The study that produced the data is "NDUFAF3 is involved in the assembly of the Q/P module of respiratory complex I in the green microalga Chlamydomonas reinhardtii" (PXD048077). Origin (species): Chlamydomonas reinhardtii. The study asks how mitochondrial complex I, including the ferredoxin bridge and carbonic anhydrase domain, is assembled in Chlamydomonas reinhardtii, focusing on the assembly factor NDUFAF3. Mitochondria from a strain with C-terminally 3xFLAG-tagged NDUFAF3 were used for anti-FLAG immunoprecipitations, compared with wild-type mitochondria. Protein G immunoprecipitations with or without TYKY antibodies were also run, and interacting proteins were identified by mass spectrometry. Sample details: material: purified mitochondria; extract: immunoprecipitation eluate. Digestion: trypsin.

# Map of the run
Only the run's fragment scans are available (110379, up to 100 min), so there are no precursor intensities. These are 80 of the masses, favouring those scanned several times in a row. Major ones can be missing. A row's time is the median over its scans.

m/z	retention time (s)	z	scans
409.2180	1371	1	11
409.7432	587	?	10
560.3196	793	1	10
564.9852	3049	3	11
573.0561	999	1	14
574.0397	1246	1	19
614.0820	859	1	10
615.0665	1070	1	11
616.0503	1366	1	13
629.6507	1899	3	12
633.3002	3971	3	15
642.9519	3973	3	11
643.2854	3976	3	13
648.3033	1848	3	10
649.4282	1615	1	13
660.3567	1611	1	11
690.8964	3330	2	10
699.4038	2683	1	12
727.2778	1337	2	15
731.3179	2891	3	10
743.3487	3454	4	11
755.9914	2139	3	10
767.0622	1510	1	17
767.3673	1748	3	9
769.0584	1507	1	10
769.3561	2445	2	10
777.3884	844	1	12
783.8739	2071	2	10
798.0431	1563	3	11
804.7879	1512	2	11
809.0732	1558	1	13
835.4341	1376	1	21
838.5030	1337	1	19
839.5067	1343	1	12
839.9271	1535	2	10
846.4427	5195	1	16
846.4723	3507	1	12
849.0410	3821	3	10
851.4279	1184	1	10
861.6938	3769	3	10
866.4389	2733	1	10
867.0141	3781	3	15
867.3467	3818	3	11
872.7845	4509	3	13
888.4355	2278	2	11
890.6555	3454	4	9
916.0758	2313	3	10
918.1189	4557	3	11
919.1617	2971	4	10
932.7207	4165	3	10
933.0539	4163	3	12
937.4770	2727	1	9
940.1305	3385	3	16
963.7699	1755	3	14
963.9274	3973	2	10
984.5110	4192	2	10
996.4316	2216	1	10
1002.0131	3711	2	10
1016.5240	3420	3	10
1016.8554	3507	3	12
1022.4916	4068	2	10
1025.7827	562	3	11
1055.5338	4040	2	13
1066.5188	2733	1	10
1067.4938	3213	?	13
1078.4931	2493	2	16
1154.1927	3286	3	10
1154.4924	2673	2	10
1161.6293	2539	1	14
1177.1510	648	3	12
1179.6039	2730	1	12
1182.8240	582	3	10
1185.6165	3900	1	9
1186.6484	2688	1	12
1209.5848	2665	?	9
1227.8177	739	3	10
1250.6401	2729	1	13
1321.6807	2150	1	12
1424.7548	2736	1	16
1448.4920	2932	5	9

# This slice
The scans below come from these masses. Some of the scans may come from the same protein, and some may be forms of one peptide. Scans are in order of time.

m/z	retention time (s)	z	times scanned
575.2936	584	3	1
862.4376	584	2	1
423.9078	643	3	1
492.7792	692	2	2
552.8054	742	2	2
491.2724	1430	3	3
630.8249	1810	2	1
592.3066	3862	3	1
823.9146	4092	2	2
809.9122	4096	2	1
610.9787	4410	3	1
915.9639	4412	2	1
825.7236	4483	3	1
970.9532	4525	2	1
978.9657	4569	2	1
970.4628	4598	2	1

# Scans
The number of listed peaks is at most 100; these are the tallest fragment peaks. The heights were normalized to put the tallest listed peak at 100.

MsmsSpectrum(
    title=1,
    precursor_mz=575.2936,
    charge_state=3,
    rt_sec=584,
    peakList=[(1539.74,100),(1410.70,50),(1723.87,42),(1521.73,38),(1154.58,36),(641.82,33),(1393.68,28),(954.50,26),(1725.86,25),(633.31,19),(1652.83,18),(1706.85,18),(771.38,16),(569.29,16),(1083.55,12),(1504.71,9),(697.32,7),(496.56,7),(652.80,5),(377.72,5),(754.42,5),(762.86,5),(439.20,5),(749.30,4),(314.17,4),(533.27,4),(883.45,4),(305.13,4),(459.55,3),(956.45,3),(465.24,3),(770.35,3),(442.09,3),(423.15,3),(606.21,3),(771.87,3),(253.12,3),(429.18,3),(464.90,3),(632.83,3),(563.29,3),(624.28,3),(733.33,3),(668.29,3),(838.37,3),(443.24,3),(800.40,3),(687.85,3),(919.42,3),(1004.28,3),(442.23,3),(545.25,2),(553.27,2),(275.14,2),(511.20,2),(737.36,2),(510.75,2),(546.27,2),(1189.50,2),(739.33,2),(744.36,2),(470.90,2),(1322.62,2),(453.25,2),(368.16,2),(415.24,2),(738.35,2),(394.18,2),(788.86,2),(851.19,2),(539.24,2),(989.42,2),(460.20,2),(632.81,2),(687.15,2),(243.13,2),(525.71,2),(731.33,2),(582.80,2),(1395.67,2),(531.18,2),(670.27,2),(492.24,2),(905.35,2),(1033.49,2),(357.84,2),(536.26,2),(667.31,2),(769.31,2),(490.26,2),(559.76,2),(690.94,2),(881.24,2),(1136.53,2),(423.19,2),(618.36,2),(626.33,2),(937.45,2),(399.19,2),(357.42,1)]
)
ID: ALEQQAEAEHKGDVAK
How sure: secure, 99%
Could also be: n/a
From: Superoxide dismutase (MSD2, A8JAX1)
Fragment annotation: y(14) = 1539.74, y(13) = 1410.70, p = 1723.87, y(14)-18 = 1521.73, y(11) = 1154.58, y(12)(2+) = 641.82, y(13)-17 = 1393.68, y(9) = 954.50, y(12)-17(2+) = 633.31, y(15) = 1652.83, p-18(3+) = 569.29, y(10) = 1083.55, y(7) = 754.42, b(3) = 314.17, y(10)-18(2+) = 533.27, b(4) = 442.23, b(10)-18(2+) = 545.25, b(5)-17 = 553.27, y(13)(3+) = 470.90, y(12)-18(2+) = 632.81, int. LE = 243.13

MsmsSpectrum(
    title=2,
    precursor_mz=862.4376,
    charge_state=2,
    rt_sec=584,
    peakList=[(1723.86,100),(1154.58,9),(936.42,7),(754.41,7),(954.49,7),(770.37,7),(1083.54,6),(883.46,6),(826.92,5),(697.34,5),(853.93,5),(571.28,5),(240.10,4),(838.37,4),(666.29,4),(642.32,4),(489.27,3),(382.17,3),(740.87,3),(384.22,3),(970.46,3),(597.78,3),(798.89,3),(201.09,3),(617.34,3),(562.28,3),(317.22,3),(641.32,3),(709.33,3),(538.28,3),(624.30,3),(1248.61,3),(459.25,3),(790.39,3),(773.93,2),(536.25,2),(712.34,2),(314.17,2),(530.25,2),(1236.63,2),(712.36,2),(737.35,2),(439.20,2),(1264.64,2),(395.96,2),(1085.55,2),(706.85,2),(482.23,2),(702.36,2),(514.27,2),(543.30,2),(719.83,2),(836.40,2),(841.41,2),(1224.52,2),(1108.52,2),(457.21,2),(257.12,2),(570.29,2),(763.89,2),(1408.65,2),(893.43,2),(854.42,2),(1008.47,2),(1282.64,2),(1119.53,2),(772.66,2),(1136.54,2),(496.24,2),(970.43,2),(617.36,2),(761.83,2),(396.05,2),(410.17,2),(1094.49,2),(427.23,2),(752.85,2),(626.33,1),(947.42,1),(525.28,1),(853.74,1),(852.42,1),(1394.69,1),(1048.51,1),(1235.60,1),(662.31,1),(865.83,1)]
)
The same neutral mass as scan 1, at another charge and at about the same time. Shared peaks include that scan's b(3), y(7), y(9), y(10) and y(11).
ID: ALEQQAEAEHKGDVAK
How sure: secure, 99%
Could also be: n/a
From: Superoxide dismutase (MSD2, A8JAX1)
Fragment annotation: p = 1723.86, y(11) = 1154.58, y(7) = 754.41, y(9) = 954.49, b(7) = 770.37, y(10) = 1083.54, y(8) = 883.46, y(15)(2+) = 826.92, y(13)-17(2+) = 697.34, p-17(2+) = 853.93, y(5) = 489.27, b(9) = 970.46, y(3) = 317.22, b(6) = 641.32, b(6)-17 = 624.30, b(3) = 314.17, y(12)-18 = 1264.64, b(8) = 841.41, int. EQQA = 457.21, b(5) = 570.29, y(12) = 1282.64, y(6) = 617.36, b(11) = 1235.60

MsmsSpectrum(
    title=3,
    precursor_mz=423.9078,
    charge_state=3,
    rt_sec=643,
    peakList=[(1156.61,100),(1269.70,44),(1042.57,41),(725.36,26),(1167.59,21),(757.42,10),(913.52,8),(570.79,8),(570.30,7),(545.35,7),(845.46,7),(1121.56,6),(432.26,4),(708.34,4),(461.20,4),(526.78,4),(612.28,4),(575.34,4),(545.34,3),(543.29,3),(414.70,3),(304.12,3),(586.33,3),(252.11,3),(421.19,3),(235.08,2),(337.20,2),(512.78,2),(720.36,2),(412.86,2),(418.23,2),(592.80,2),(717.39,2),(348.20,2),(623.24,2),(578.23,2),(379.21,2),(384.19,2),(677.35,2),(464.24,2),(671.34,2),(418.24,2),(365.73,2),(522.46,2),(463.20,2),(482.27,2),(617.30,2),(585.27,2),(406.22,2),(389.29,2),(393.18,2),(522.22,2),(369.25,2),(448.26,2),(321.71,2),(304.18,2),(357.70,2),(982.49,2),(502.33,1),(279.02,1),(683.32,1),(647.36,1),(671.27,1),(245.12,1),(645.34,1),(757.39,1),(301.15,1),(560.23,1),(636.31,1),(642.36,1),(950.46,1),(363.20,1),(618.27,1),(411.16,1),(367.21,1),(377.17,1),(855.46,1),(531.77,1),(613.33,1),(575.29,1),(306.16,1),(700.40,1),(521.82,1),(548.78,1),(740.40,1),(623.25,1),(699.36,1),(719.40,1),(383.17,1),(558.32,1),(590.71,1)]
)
ID: LNERPDLKER
How sure: favoured, 80%
Could also be: n/a
From: Uncharacterized protein (CHLRE_05g240800v5, A8J843), if the peptide is right
Fragment annotation: y(9) = 1156.61, p = 1269.70, y(8) = 1042.57, b(6) = 725.36, y(6) = 757.42, y(7) = 913.52, y(9)-17(2+) = 570.30, y(3) = 432.26, b(6)-17 = 708.34, y(4) = 545.34, y(8)-18(2+) = 512.78, p-17(3+) = 418.23, y(6)(2+) = 379.21, int. RPDL = 482.27, y(7)-18(2+) = 448.26, y(5)-18 = 642.36, y(6)-17 = 740.40

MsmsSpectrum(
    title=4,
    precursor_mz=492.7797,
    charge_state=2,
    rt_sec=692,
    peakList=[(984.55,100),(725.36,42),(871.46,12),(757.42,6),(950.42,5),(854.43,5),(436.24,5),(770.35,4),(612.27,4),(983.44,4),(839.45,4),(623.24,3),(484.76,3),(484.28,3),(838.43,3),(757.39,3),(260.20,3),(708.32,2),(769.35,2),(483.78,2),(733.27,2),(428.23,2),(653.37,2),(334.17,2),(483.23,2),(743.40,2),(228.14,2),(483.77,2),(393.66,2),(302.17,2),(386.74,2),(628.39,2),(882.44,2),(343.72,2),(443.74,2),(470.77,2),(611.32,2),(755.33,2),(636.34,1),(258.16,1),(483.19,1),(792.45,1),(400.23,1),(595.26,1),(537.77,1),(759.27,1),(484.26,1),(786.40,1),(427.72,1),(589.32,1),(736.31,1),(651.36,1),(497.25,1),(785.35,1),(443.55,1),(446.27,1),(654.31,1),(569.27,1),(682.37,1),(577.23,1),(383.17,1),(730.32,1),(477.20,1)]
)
ID: LNERPDLK
How sure: favoured, 65%
Could also be: n/a
From: Uncharacterized protein (CHLRE_05g240800v5, A8J843), if the peptide is right
Fragment annotation: p = 984.55, b(6) = 725.36, y(7) = 871.46, y(6) = 757.42, y(7)-17 = 854.43, b(7) = 838.43, y(2) = 260.20, b(6)-17 = 708.32, b(2) = 228.14, p-18(2+) = 483.77, y(5) = 628.39, p-17(2+) = 484.26, y(7)-17(2+) = 427.72

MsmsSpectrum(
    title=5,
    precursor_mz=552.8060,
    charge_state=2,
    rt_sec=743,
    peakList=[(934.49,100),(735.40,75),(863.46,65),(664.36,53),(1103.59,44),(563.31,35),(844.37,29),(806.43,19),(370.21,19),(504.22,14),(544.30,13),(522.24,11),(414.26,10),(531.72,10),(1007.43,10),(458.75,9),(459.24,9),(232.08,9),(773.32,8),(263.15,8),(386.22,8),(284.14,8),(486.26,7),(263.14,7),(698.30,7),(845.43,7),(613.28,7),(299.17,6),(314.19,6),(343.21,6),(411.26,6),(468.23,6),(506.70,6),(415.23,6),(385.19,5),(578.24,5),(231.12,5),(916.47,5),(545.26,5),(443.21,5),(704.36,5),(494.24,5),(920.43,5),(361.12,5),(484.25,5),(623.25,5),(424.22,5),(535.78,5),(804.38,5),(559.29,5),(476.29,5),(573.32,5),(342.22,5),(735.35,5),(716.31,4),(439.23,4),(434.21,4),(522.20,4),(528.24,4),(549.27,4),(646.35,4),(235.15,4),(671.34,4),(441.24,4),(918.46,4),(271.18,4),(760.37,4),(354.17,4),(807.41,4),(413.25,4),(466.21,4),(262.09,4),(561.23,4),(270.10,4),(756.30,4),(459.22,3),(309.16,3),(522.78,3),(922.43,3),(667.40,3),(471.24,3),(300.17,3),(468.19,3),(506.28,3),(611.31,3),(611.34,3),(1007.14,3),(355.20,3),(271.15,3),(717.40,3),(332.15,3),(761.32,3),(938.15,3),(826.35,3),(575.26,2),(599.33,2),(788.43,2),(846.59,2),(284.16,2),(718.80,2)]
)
ID: AVAGAATSSTIR
How sure: secure, 99%
Could also be: n/a
From: Uncharacterized protein (CHLRE_07g338050v5, A8JCE9)
Fragment annotation: y(10) = 934.49, y(7) = 735.40, y(9) = 863.46, y(6) = 664.36, y(5) = 563.31, y(8) = 806.43, b(5) = 370.21, y(10)-18(2+) = 458.75, y(10)-17(2+) = 459.24, y(9)-18 = 845.43, b(4) = 299.17, y(10)-18 = 916.47, y(4) = 476.29, y(6)-18 = 646.35, b(6) = 441.24, y(2)-17 = 271.18, a(6) = 413.25, b(8)-18 = 611.31, y(7)-18 = 717.40, y(8)-18 = 788.43

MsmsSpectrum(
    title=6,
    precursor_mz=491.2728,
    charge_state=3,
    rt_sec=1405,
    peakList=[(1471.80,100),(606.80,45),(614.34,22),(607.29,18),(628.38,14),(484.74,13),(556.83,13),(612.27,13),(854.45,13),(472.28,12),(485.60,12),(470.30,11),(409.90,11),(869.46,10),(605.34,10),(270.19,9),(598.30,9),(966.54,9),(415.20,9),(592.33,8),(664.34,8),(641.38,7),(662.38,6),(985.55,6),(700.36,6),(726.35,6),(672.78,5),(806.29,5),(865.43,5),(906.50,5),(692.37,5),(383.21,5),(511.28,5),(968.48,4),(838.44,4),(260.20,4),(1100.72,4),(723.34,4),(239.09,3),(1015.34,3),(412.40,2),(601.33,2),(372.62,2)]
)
ID: MLDKLNERPDLK
How sure: secure, 99%
Could also be: n/a
From: Uncharacterized protein (CHLRE_05g240800v5, A8J843)
Fragment annotation: p = 1471.80, b(10)(2+) = 606.80, y(10)(2+) = 614.34, y(5) = 628.38, y(9)(2+) = 556.83, y(4) = 472.28, p-17(3+) = 485.60, y(10)(3+) = 409.90, y(10)-18(2+) = 605.34, b(10)-17(2+) = 598.30, y(8)-18 = 966.54, y(11)-17(2+) = 662.38, y(2) = 260.20, b(5) = 601.33

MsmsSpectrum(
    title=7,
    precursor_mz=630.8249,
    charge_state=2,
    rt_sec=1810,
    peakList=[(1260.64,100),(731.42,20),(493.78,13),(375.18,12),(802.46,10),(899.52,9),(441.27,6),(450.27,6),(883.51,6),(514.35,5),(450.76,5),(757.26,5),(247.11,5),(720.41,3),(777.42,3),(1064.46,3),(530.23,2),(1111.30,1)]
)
ID: (pyro)-QYSPASMRPIK
How sure: probable, 90%
Could also be: n/a
From: Uncharacterized protein (CHLRE_07g338050v5, A8JCE9)
Fragment annotation: p = 1260.64, y(6) = 731.42, y(9)(2+) = 493.78, int. SMR = 375.18, y(7) = 802.46, y(8) = 899.52, y(8)(2+) = 450.27, a(2) = 247.11, b(5) = 530.23

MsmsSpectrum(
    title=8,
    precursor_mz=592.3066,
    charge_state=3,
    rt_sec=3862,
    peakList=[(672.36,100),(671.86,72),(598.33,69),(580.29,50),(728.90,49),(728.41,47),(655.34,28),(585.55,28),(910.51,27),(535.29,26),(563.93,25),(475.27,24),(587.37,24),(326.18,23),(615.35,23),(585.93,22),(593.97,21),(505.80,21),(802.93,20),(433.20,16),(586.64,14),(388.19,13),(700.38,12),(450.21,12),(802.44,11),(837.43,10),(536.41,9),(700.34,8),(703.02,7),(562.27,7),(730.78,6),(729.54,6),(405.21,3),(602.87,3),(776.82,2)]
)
ID: N(deam)GFLFGEVPIN(deam)GQPRK
How sure: favoured, 65%
Could also be: N(deam)GFLFGEVPINGQ(deam)PRK, outside chance, 10%
Same sequence; the site is what is uncertain.
From: Uncharacterized protein (CHLRE_05g240800v5, A8J843), if the peptide is right
Fragment annotation, taking the likeliest candidate: y(12)(2+)+i = 672.36, y(12)(2+) = 671.86, y(11)(2+) = 598.33, b(5) = 580.29, y(13)(2+) = 728.41, y(8) = 910.51, b(4) = 433.20, p-17(3+) = 586.64, y(6) = 700.38, b(5)-18 = 562.27, a(4) = 405.21

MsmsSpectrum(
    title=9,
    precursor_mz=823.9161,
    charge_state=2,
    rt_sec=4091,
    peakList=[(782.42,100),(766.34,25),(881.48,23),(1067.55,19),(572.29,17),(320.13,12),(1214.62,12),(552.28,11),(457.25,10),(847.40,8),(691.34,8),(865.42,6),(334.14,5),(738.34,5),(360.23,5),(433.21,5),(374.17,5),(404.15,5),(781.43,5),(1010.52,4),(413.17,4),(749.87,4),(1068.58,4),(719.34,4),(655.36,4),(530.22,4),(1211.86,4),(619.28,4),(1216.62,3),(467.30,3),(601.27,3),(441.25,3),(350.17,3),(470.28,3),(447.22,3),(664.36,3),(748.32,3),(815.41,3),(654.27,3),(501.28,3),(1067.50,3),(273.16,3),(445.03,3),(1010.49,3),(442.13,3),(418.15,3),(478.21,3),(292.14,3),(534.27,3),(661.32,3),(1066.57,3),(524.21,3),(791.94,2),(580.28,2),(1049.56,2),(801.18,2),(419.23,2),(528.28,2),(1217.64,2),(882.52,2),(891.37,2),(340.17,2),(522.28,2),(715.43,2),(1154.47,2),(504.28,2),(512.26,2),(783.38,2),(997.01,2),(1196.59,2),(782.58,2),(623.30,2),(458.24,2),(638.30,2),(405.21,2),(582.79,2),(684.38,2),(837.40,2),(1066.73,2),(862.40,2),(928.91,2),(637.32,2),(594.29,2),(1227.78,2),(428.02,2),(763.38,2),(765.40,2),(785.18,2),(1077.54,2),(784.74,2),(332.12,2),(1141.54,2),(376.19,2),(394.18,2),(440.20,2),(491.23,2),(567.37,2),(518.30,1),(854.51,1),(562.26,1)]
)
ID: N(deam)GFLFGEVPIN(deam)GQPR
How sure: probable, 95%
Could also be: n/a
From: Uncharacterized protein (CHLRE_05g240800v5, A8J843)
Fragment annotation: y(7) = 782.42, b(7) = 766.34, y(8) = 881.48, y(10) = 1067.55, y(5) = 572.29, b(3) = 320.13, y(11) = 1214.62, y(4) = 457.25, b(8)-18 = 847.40, b(8) = 865.42, int. FGE = 334.14, b(4) = 433.21, y(9) = 1010.52, y(12)-18(2+) = 655.36, b(6)-18 = 619.28, y(8)(2+) = 441.25, y(12)(2+) = 664.36, b(7)-18 = 748.32, p-17(2+) = 815.41, y(10)(2+) = 534.27, b(5) = 580.28, y(11)-18 = 1196.59, y(7)-17 = 765.40, b(5)-18 = 562.26

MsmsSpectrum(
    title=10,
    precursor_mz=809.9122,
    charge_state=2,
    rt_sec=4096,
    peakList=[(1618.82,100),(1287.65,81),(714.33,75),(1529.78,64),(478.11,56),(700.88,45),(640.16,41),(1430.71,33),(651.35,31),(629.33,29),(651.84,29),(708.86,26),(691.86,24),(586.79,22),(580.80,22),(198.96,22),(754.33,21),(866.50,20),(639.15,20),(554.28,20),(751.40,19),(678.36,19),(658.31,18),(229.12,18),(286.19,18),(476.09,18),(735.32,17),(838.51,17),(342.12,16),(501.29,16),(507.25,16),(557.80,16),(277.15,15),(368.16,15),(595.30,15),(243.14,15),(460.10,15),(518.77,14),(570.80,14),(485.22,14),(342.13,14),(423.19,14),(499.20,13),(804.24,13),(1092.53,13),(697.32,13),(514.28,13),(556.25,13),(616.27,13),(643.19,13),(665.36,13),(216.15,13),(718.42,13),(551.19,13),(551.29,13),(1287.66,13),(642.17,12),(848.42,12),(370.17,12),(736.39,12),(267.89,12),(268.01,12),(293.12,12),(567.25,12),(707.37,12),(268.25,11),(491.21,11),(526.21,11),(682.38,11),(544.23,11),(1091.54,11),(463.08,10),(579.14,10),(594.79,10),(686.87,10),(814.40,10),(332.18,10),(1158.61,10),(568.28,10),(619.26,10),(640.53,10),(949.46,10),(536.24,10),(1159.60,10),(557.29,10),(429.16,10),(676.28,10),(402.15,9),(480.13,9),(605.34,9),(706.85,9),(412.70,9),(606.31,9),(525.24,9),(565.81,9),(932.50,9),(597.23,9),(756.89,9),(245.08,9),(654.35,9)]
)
ID: VPEDLKAIYEELEA
How sure: secure, 98%
Could also be: n/a
From: Uncharacterized protein (CHLRE_05g240800v5, A8J843)
Fragment annotation: p = 1618.82, b(11) = 1287.65, b(13) = 1529.78, b(12)(2+) = 700.88, b(12)-18(2+) = 691.86, b(8) = 866.50, b(5) = 554.28, y(6)-18 = 735.32, a(8) = 838.51, b(10)-18(2+) = 570.80, int. PED = 342.13, b(4)-18 = 423.19, b(6)-17 = 665.36, y(7)-18 = 848.42, b(7)-17 = 736.39, b(6) = 682.38, y(3) = 332.18, b(10) = 1158.61, b(13)-17(2+) = 756.89, int. PEDLKA = 654.35

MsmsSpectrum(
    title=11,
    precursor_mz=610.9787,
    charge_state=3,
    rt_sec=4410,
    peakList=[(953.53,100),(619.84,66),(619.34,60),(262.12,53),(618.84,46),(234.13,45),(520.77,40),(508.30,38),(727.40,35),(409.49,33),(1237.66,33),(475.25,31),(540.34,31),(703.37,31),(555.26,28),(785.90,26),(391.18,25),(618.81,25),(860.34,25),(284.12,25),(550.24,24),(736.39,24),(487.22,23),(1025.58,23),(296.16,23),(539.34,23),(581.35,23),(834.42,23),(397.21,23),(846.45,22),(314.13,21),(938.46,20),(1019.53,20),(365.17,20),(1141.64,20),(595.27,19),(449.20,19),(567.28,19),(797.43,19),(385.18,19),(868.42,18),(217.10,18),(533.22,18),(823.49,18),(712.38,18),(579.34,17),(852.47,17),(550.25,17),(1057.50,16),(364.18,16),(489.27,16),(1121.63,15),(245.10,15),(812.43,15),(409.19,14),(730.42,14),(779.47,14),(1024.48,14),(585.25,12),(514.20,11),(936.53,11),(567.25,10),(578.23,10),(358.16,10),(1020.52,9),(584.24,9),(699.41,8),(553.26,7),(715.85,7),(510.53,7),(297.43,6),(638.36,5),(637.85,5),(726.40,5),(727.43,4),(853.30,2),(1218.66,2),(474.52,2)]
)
ID: FNFWPDATEALLHAAK
How sure: probable, 90%
Could also be: n/a
From: Uncharacterized protein (CHLRE_07g338050v5, A8JCE9)
Fragment annotation: y(9) = 953.53, y(12)(2+)+2i = 619.84, y(12)(2+)+i = 619.34, b(2) = 262.12, y(12)(2+) = 618.84, a(2) = 234.13, y(13)-17(2+) = 703.37, b(3)-18 = 391.18, y(5) = 539.34, b(4) = 595.27, a(4) = 567.28, b(3) = 409.19, y(9)-17 = 936.53, b(4)-17 = 578.23, y(12)-18 = 1218.66

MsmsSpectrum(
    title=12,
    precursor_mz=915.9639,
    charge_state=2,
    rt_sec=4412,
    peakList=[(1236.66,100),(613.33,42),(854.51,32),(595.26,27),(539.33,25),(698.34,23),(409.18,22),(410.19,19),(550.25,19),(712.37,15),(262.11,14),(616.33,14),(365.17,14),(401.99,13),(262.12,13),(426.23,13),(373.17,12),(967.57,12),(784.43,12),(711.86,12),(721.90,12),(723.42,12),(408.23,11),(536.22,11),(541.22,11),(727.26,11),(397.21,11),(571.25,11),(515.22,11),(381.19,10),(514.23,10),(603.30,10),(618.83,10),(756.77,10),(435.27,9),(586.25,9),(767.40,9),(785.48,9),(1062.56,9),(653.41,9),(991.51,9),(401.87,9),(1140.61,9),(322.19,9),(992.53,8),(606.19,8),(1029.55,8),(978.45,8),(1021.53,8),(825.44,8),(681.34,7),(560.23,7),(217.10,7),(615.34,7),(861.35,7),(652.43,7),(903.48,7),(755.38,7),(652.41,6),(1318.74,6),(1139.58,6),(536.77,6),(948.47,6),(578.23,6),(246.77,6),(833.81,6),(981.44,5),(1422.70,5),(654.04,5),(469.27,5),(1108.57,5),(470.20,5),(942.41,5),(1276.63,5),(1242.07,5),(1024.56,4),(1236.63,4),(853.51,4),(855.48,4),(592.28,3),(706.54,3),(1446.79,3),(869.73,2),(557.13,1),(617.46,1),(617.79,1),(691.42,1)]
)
Same neutral mass as scan 11, in a different charge state and at about the same time. Shared peaks include that scan's b(2), b(3), b(4), y(5) and y(12)(2+).
ID: FNFWPDATEALLHAAK
How sure: probable, 90%
Could also be: n/a
From: Uncharacterized protein (CHLRE_07g338050v5, A8JCE9)
Fragment annotation: y(12) = 1236.66, b(4) = 595.26, y(5) = 539.33, b(3) = 409.18, b(2) = 262.12, y(13)(2+) = 711.86, y(4)-18 = 408.23, a(3) = 381.19, y(12)(2+) = 618.83, int. ALLH = 435.27, b(7)-17 = 861.35, y(6) = 652.41, y(11) = 1139.58, b(4)-17 = 578.23, y(13) = 1422.70, y(10) = 1024.56

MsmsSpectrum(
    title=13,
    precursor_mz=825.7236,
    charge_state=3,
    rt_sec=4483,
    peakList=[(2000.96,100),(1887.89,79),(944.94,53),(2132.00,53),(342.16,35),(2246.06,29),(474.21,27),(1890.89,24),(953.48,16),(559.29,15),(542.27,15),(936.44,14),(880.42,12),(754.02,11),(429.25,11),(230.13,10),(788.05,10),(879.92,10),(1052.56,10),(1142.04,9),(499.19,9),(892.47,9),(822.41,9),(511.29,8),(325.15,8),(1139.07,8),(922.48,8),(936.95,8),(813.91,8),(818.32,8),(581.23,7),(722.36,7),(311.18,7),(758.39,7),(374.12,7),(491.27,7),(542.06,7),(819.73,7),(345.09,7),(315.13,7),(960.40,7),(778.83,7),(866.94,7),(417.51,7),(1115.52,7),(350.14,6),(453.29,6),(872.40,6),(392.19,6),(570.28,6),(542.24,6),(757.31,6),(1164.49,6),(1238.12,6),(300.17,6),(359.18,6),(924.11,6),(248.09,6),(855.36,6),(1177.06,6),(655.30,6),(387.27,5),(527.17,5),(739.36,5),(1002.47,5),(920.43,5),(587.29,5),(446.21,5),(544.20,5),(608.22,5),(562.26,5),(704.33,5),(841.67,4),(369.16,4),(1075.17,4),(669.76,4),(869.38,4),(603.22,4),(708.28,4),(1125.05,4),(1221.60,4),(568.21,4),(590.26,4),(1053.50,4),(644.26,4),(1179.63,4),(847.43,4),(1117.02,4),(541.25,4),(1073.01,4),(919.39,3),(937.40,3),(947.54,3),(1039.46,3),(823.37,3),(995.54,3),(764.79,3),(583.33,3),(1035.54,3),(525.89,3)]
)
ID: DLNMIEDEAYDLVLMRNEYK isolated at M+1
How sure: secure, 99%
Could also be: n/a
From: Uncharacterized protein (CHLRE_05g240800v5, A8J843)
Fragment annotation: y(16) = 2000.96, y(15) = 1887.89, y(17) = 2132.00, y(18) = 2246.06, b(4) = 474.21, y(7) = 953.48, a(5) = 559.29, y(14)(2+)+i = 880.42, y(14)(2+) = 879.92, y(8) = 1052.56, y(13)(2+) = 822.41, b(3)-18 = 325.15, y(13)-17(2+) = 813.91, y(11)(2+) = 722.36, int. EDE = 374.12, p-17(3+) = 819.73, b(8) = 960.40, b(5) = 587.29, a(4) = 446.21, y(6)-17 = 823.37, y(9)(2+) = 583.33, y(8)-17 = 1035.54

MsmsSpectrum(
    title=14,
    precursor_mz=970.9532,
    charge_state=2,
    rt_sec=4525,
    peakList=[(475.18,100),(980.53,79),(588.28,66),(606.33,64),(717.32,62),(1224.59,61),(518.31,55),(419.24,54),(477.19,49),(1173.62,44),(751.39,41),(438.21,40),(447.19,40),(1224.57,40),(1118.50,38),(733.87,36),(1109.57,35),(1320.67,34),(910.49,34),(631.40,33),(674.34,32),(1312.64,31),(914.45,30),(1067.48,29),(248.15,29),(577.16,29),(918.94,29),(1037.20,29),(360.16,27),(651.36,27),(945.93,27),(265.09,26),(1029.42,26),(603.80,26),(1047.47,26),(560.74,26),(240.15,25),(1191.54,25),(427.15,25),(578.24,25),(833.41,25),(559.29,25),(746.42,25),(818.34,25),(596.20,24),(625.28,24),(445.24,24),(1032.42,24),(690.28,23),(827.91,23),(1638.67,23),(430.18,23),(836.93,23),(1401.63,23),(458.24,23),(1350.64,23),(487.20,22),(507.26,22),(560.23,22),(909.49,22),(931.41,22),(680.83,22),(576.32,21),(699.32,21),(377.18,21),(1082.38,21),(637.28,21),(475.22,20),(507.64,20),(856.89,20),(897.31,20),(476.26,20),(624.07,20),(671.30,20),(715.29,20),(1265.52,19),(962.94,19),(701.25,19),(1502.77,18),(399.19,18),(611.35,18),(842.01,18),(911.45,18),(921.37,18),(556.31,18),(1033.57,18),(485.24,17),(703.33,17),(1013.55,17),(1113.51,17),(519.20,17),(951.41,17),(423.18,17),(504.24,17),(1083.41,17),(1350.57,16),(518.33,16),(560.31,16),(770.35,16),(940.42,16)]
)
ID: DLN(deam)MIEDEAYDLVLMR
How sure: probable, 95%
Could also be: n/a
From: Uncharacterized protein (CHLRE_05g240800v5, A8J843)
Fragment annotation: b(4) = 475.18, y(8) = 980.53, b(5) = 588.28, b(6) = 717.32, y(10) = 1224.59, y(4) = 518.31, y(3) = 419.24, a(4) = 447.19, y(12)(2+) = 733.87, y(9) = 1109.57, y(5) = 631.40, y(10)-18(2+) = 603.80, y(6) = 746.42, b(9) = 1032.42, y(7) = 909.49, y(14)(2+) = 856.89

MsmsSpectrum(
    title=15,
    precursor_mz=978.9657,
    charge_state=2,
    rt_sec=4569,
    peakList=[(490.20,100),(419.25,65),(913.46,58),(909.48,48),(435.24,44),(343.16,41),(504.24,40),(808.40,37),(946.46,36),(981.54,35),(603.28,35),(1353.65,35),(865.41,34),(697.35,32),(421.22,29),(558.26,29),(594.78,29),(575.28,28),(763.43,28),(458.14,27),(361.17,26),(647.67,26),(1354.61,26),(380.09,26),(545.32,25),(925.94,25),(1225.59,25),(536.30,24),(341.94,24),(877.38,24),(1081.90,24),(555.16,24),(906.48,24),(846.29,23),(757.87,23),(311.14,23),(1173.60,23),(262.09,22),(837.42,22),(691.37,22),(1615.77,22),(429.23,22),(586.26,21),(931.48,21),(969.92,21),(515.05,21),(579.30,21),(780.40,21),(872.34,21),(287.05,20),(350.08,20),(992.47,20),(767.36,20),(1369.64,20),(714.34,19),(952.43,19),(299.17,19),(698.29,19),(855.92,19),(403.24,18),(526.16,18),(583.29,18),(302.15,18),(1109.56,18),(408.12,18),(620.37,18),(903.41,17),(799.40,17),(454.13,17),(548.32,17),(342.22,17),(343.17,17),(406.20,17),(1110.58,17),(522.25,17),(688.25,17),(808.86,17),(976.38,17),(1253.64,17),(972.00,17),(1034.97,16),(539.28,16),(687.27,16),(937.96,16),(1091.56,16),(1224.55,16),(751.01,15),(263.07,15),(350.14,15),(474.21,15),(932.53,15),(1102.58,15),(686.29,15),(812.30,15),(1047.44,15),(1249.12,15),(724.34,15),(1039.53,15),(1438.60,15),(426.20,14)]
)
ID: DLNM(ox)IEDEAYDLVLMR isolated at M+1
How sure: secure, 98%
Could also be: n/a
From: Uncharacterized protein (CHLRE_05g240800v5, A8J843)
Fragment annotation: b(4) = 490.20, y(3) = 419.25, y(7) = 909.48, b(3) = 343.16, p-64(2+) = 946.46, b(5) = 603.28, y(11) = 1353.65, a(5) = 575.28, b(5)-17 = 586.26, y(9) = 1109.56, b(8) = 976.38, b(5)-64 = 539.28, y(9)-18 = 1091.56, b(9) = 1047.44, b(12) = 1438.60, b(4)-64 = 426.20

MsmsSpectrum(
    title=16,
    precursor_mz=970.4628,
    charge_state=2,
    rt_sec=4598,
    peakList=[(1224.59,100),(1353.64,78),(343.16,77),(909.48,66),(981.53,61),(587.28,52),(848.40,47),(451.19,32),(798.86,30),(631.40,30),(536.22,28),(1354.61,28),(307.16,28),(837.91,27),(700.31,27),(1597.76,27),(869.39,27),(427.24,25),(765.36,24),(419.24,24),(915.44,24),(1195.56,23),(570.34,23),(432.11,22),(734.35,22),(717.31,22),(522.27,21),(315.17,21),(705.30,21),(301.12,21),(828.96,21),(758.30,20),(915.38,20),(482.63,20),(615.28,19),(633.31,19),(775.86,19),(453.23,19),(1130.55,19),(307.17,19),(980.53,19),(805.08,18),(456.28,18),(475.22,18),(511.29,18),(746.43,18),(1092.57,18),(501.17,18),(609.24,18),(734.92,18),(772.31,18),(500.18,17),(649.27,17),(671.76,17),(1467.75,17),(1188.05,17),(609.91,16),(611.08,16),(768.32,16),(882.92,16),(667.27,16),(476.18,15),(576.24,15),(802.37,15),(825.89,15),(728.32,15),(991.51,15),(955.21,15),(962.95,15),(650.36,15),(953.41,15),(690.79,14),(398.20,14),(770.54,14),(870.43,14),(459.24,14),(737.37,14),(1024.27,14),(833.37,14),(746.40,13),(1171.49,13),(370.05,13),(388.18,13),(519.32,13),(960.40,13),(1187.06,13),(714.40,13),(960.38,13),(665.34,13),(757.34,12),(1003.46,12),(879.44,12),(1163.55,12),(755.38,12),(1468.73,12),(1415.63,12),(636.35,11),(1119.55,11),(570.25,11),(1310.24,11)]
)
Against scan 14, this peptide measures about 0.98 Da lighter. Shared peaks include that scan's y(3), y(5), y(6), y(7), y(8) and y(10). Shifted by that mass: scan 14's b(5) to 587.28.
ID: DLNMIEDEAYDLVLMR
How sure: secure, 99%
Could also be: n/a
From: Uncharacterized protein (CHLRE_05g240800v5, A8J843)
Fragment annotation: y(10) = 1224.59, y(11) = 1353.64, b(3) = 343.16, y(7) = 909.48, b(5) = 587.28, y(5) = 631.40, y(13) = 1597.76, y(3) = 419.24, y(8) = 980.53, y(6) = 746.43, b(8) = 960.40

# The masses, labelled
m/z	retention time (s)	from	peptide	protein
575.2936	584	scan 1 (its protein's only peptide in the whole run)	ALEQQAEAEHKGDVAK	MSD2 (rests on one peptide)
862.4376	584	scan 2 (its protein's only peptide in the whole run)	ALEQQAEAEHKGDVAK	MSD2 (rests on one peptide)
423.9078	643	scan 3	LNERPDLKER (uncertain)	Uncharacterized protein (A8J843), if the peptide is right
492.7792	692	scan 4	LNERPDLK (uncertain)	Uncharacterized protein (A8J843), if the peptide is right
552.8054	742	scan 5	AVAGAATSSTIR	Uncharacterized protein (A8JCE9)
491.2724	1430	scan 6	MLDKLNERPDLK	Uncharacterized protein (A8J843)
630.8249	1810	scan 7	(pyro)-QYSPASMRPIK	Uncharacterized protein (A8JCE9)
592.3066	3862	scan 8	N(deam)GFLFGEVPIN(deam)GQPRK (uncertain)	Uncharacterized protein (A8J843), if the peptide is right
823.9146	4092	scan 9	N(deam)GFLFGEVPIN(deam)GQPR	Uncharacterized protein (A8J843)
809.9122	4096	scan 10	VPEDLKAIYEELEA	Uncharacterized protein (A8J843)
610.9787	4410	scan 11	FNFWPDATEALLHAAK	Uncharacterized protein (A8JCE9)
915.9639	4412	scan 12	FNFWPDATEALLHAAK	Uncharacterized protein (A8JCE9)
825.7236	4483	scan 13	DLNMIEDEAYDLVLMRNEYK isolated at M+1	Uncharacterized protein (A8J843)
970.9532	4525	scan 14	DLN(deam)MIEDEAYDLVLMR	Uncharacterized protein (A8J843)
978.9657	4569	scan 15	DLNM(ox)IEDEAYDLVLMR isolated at M+1	Uncharacterized protein (A8J843)
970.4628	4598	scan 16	DLNMIEDEAYDLVLMR	Uncharacterized protein (A8J843)

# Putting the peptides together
- Scans 5, 7, 11 and 12: 3 peptides of Uncharacterized protein (CHLRE_07g338050v5, A8JCE9). These scans cover residues 71-82, 274-289 and 356-366 of its 366 residues.
- Scans 6, 9, 10, 13, 14, 15 and 16: 5 peptides of Uncharacterized protein (CHLRE_05g240800v5, A8J843). These scans cover residues 44-58, 110-121, 130-149 and 159-172 of its 172 residues. Scans 3, 4 and 8 may belong here too.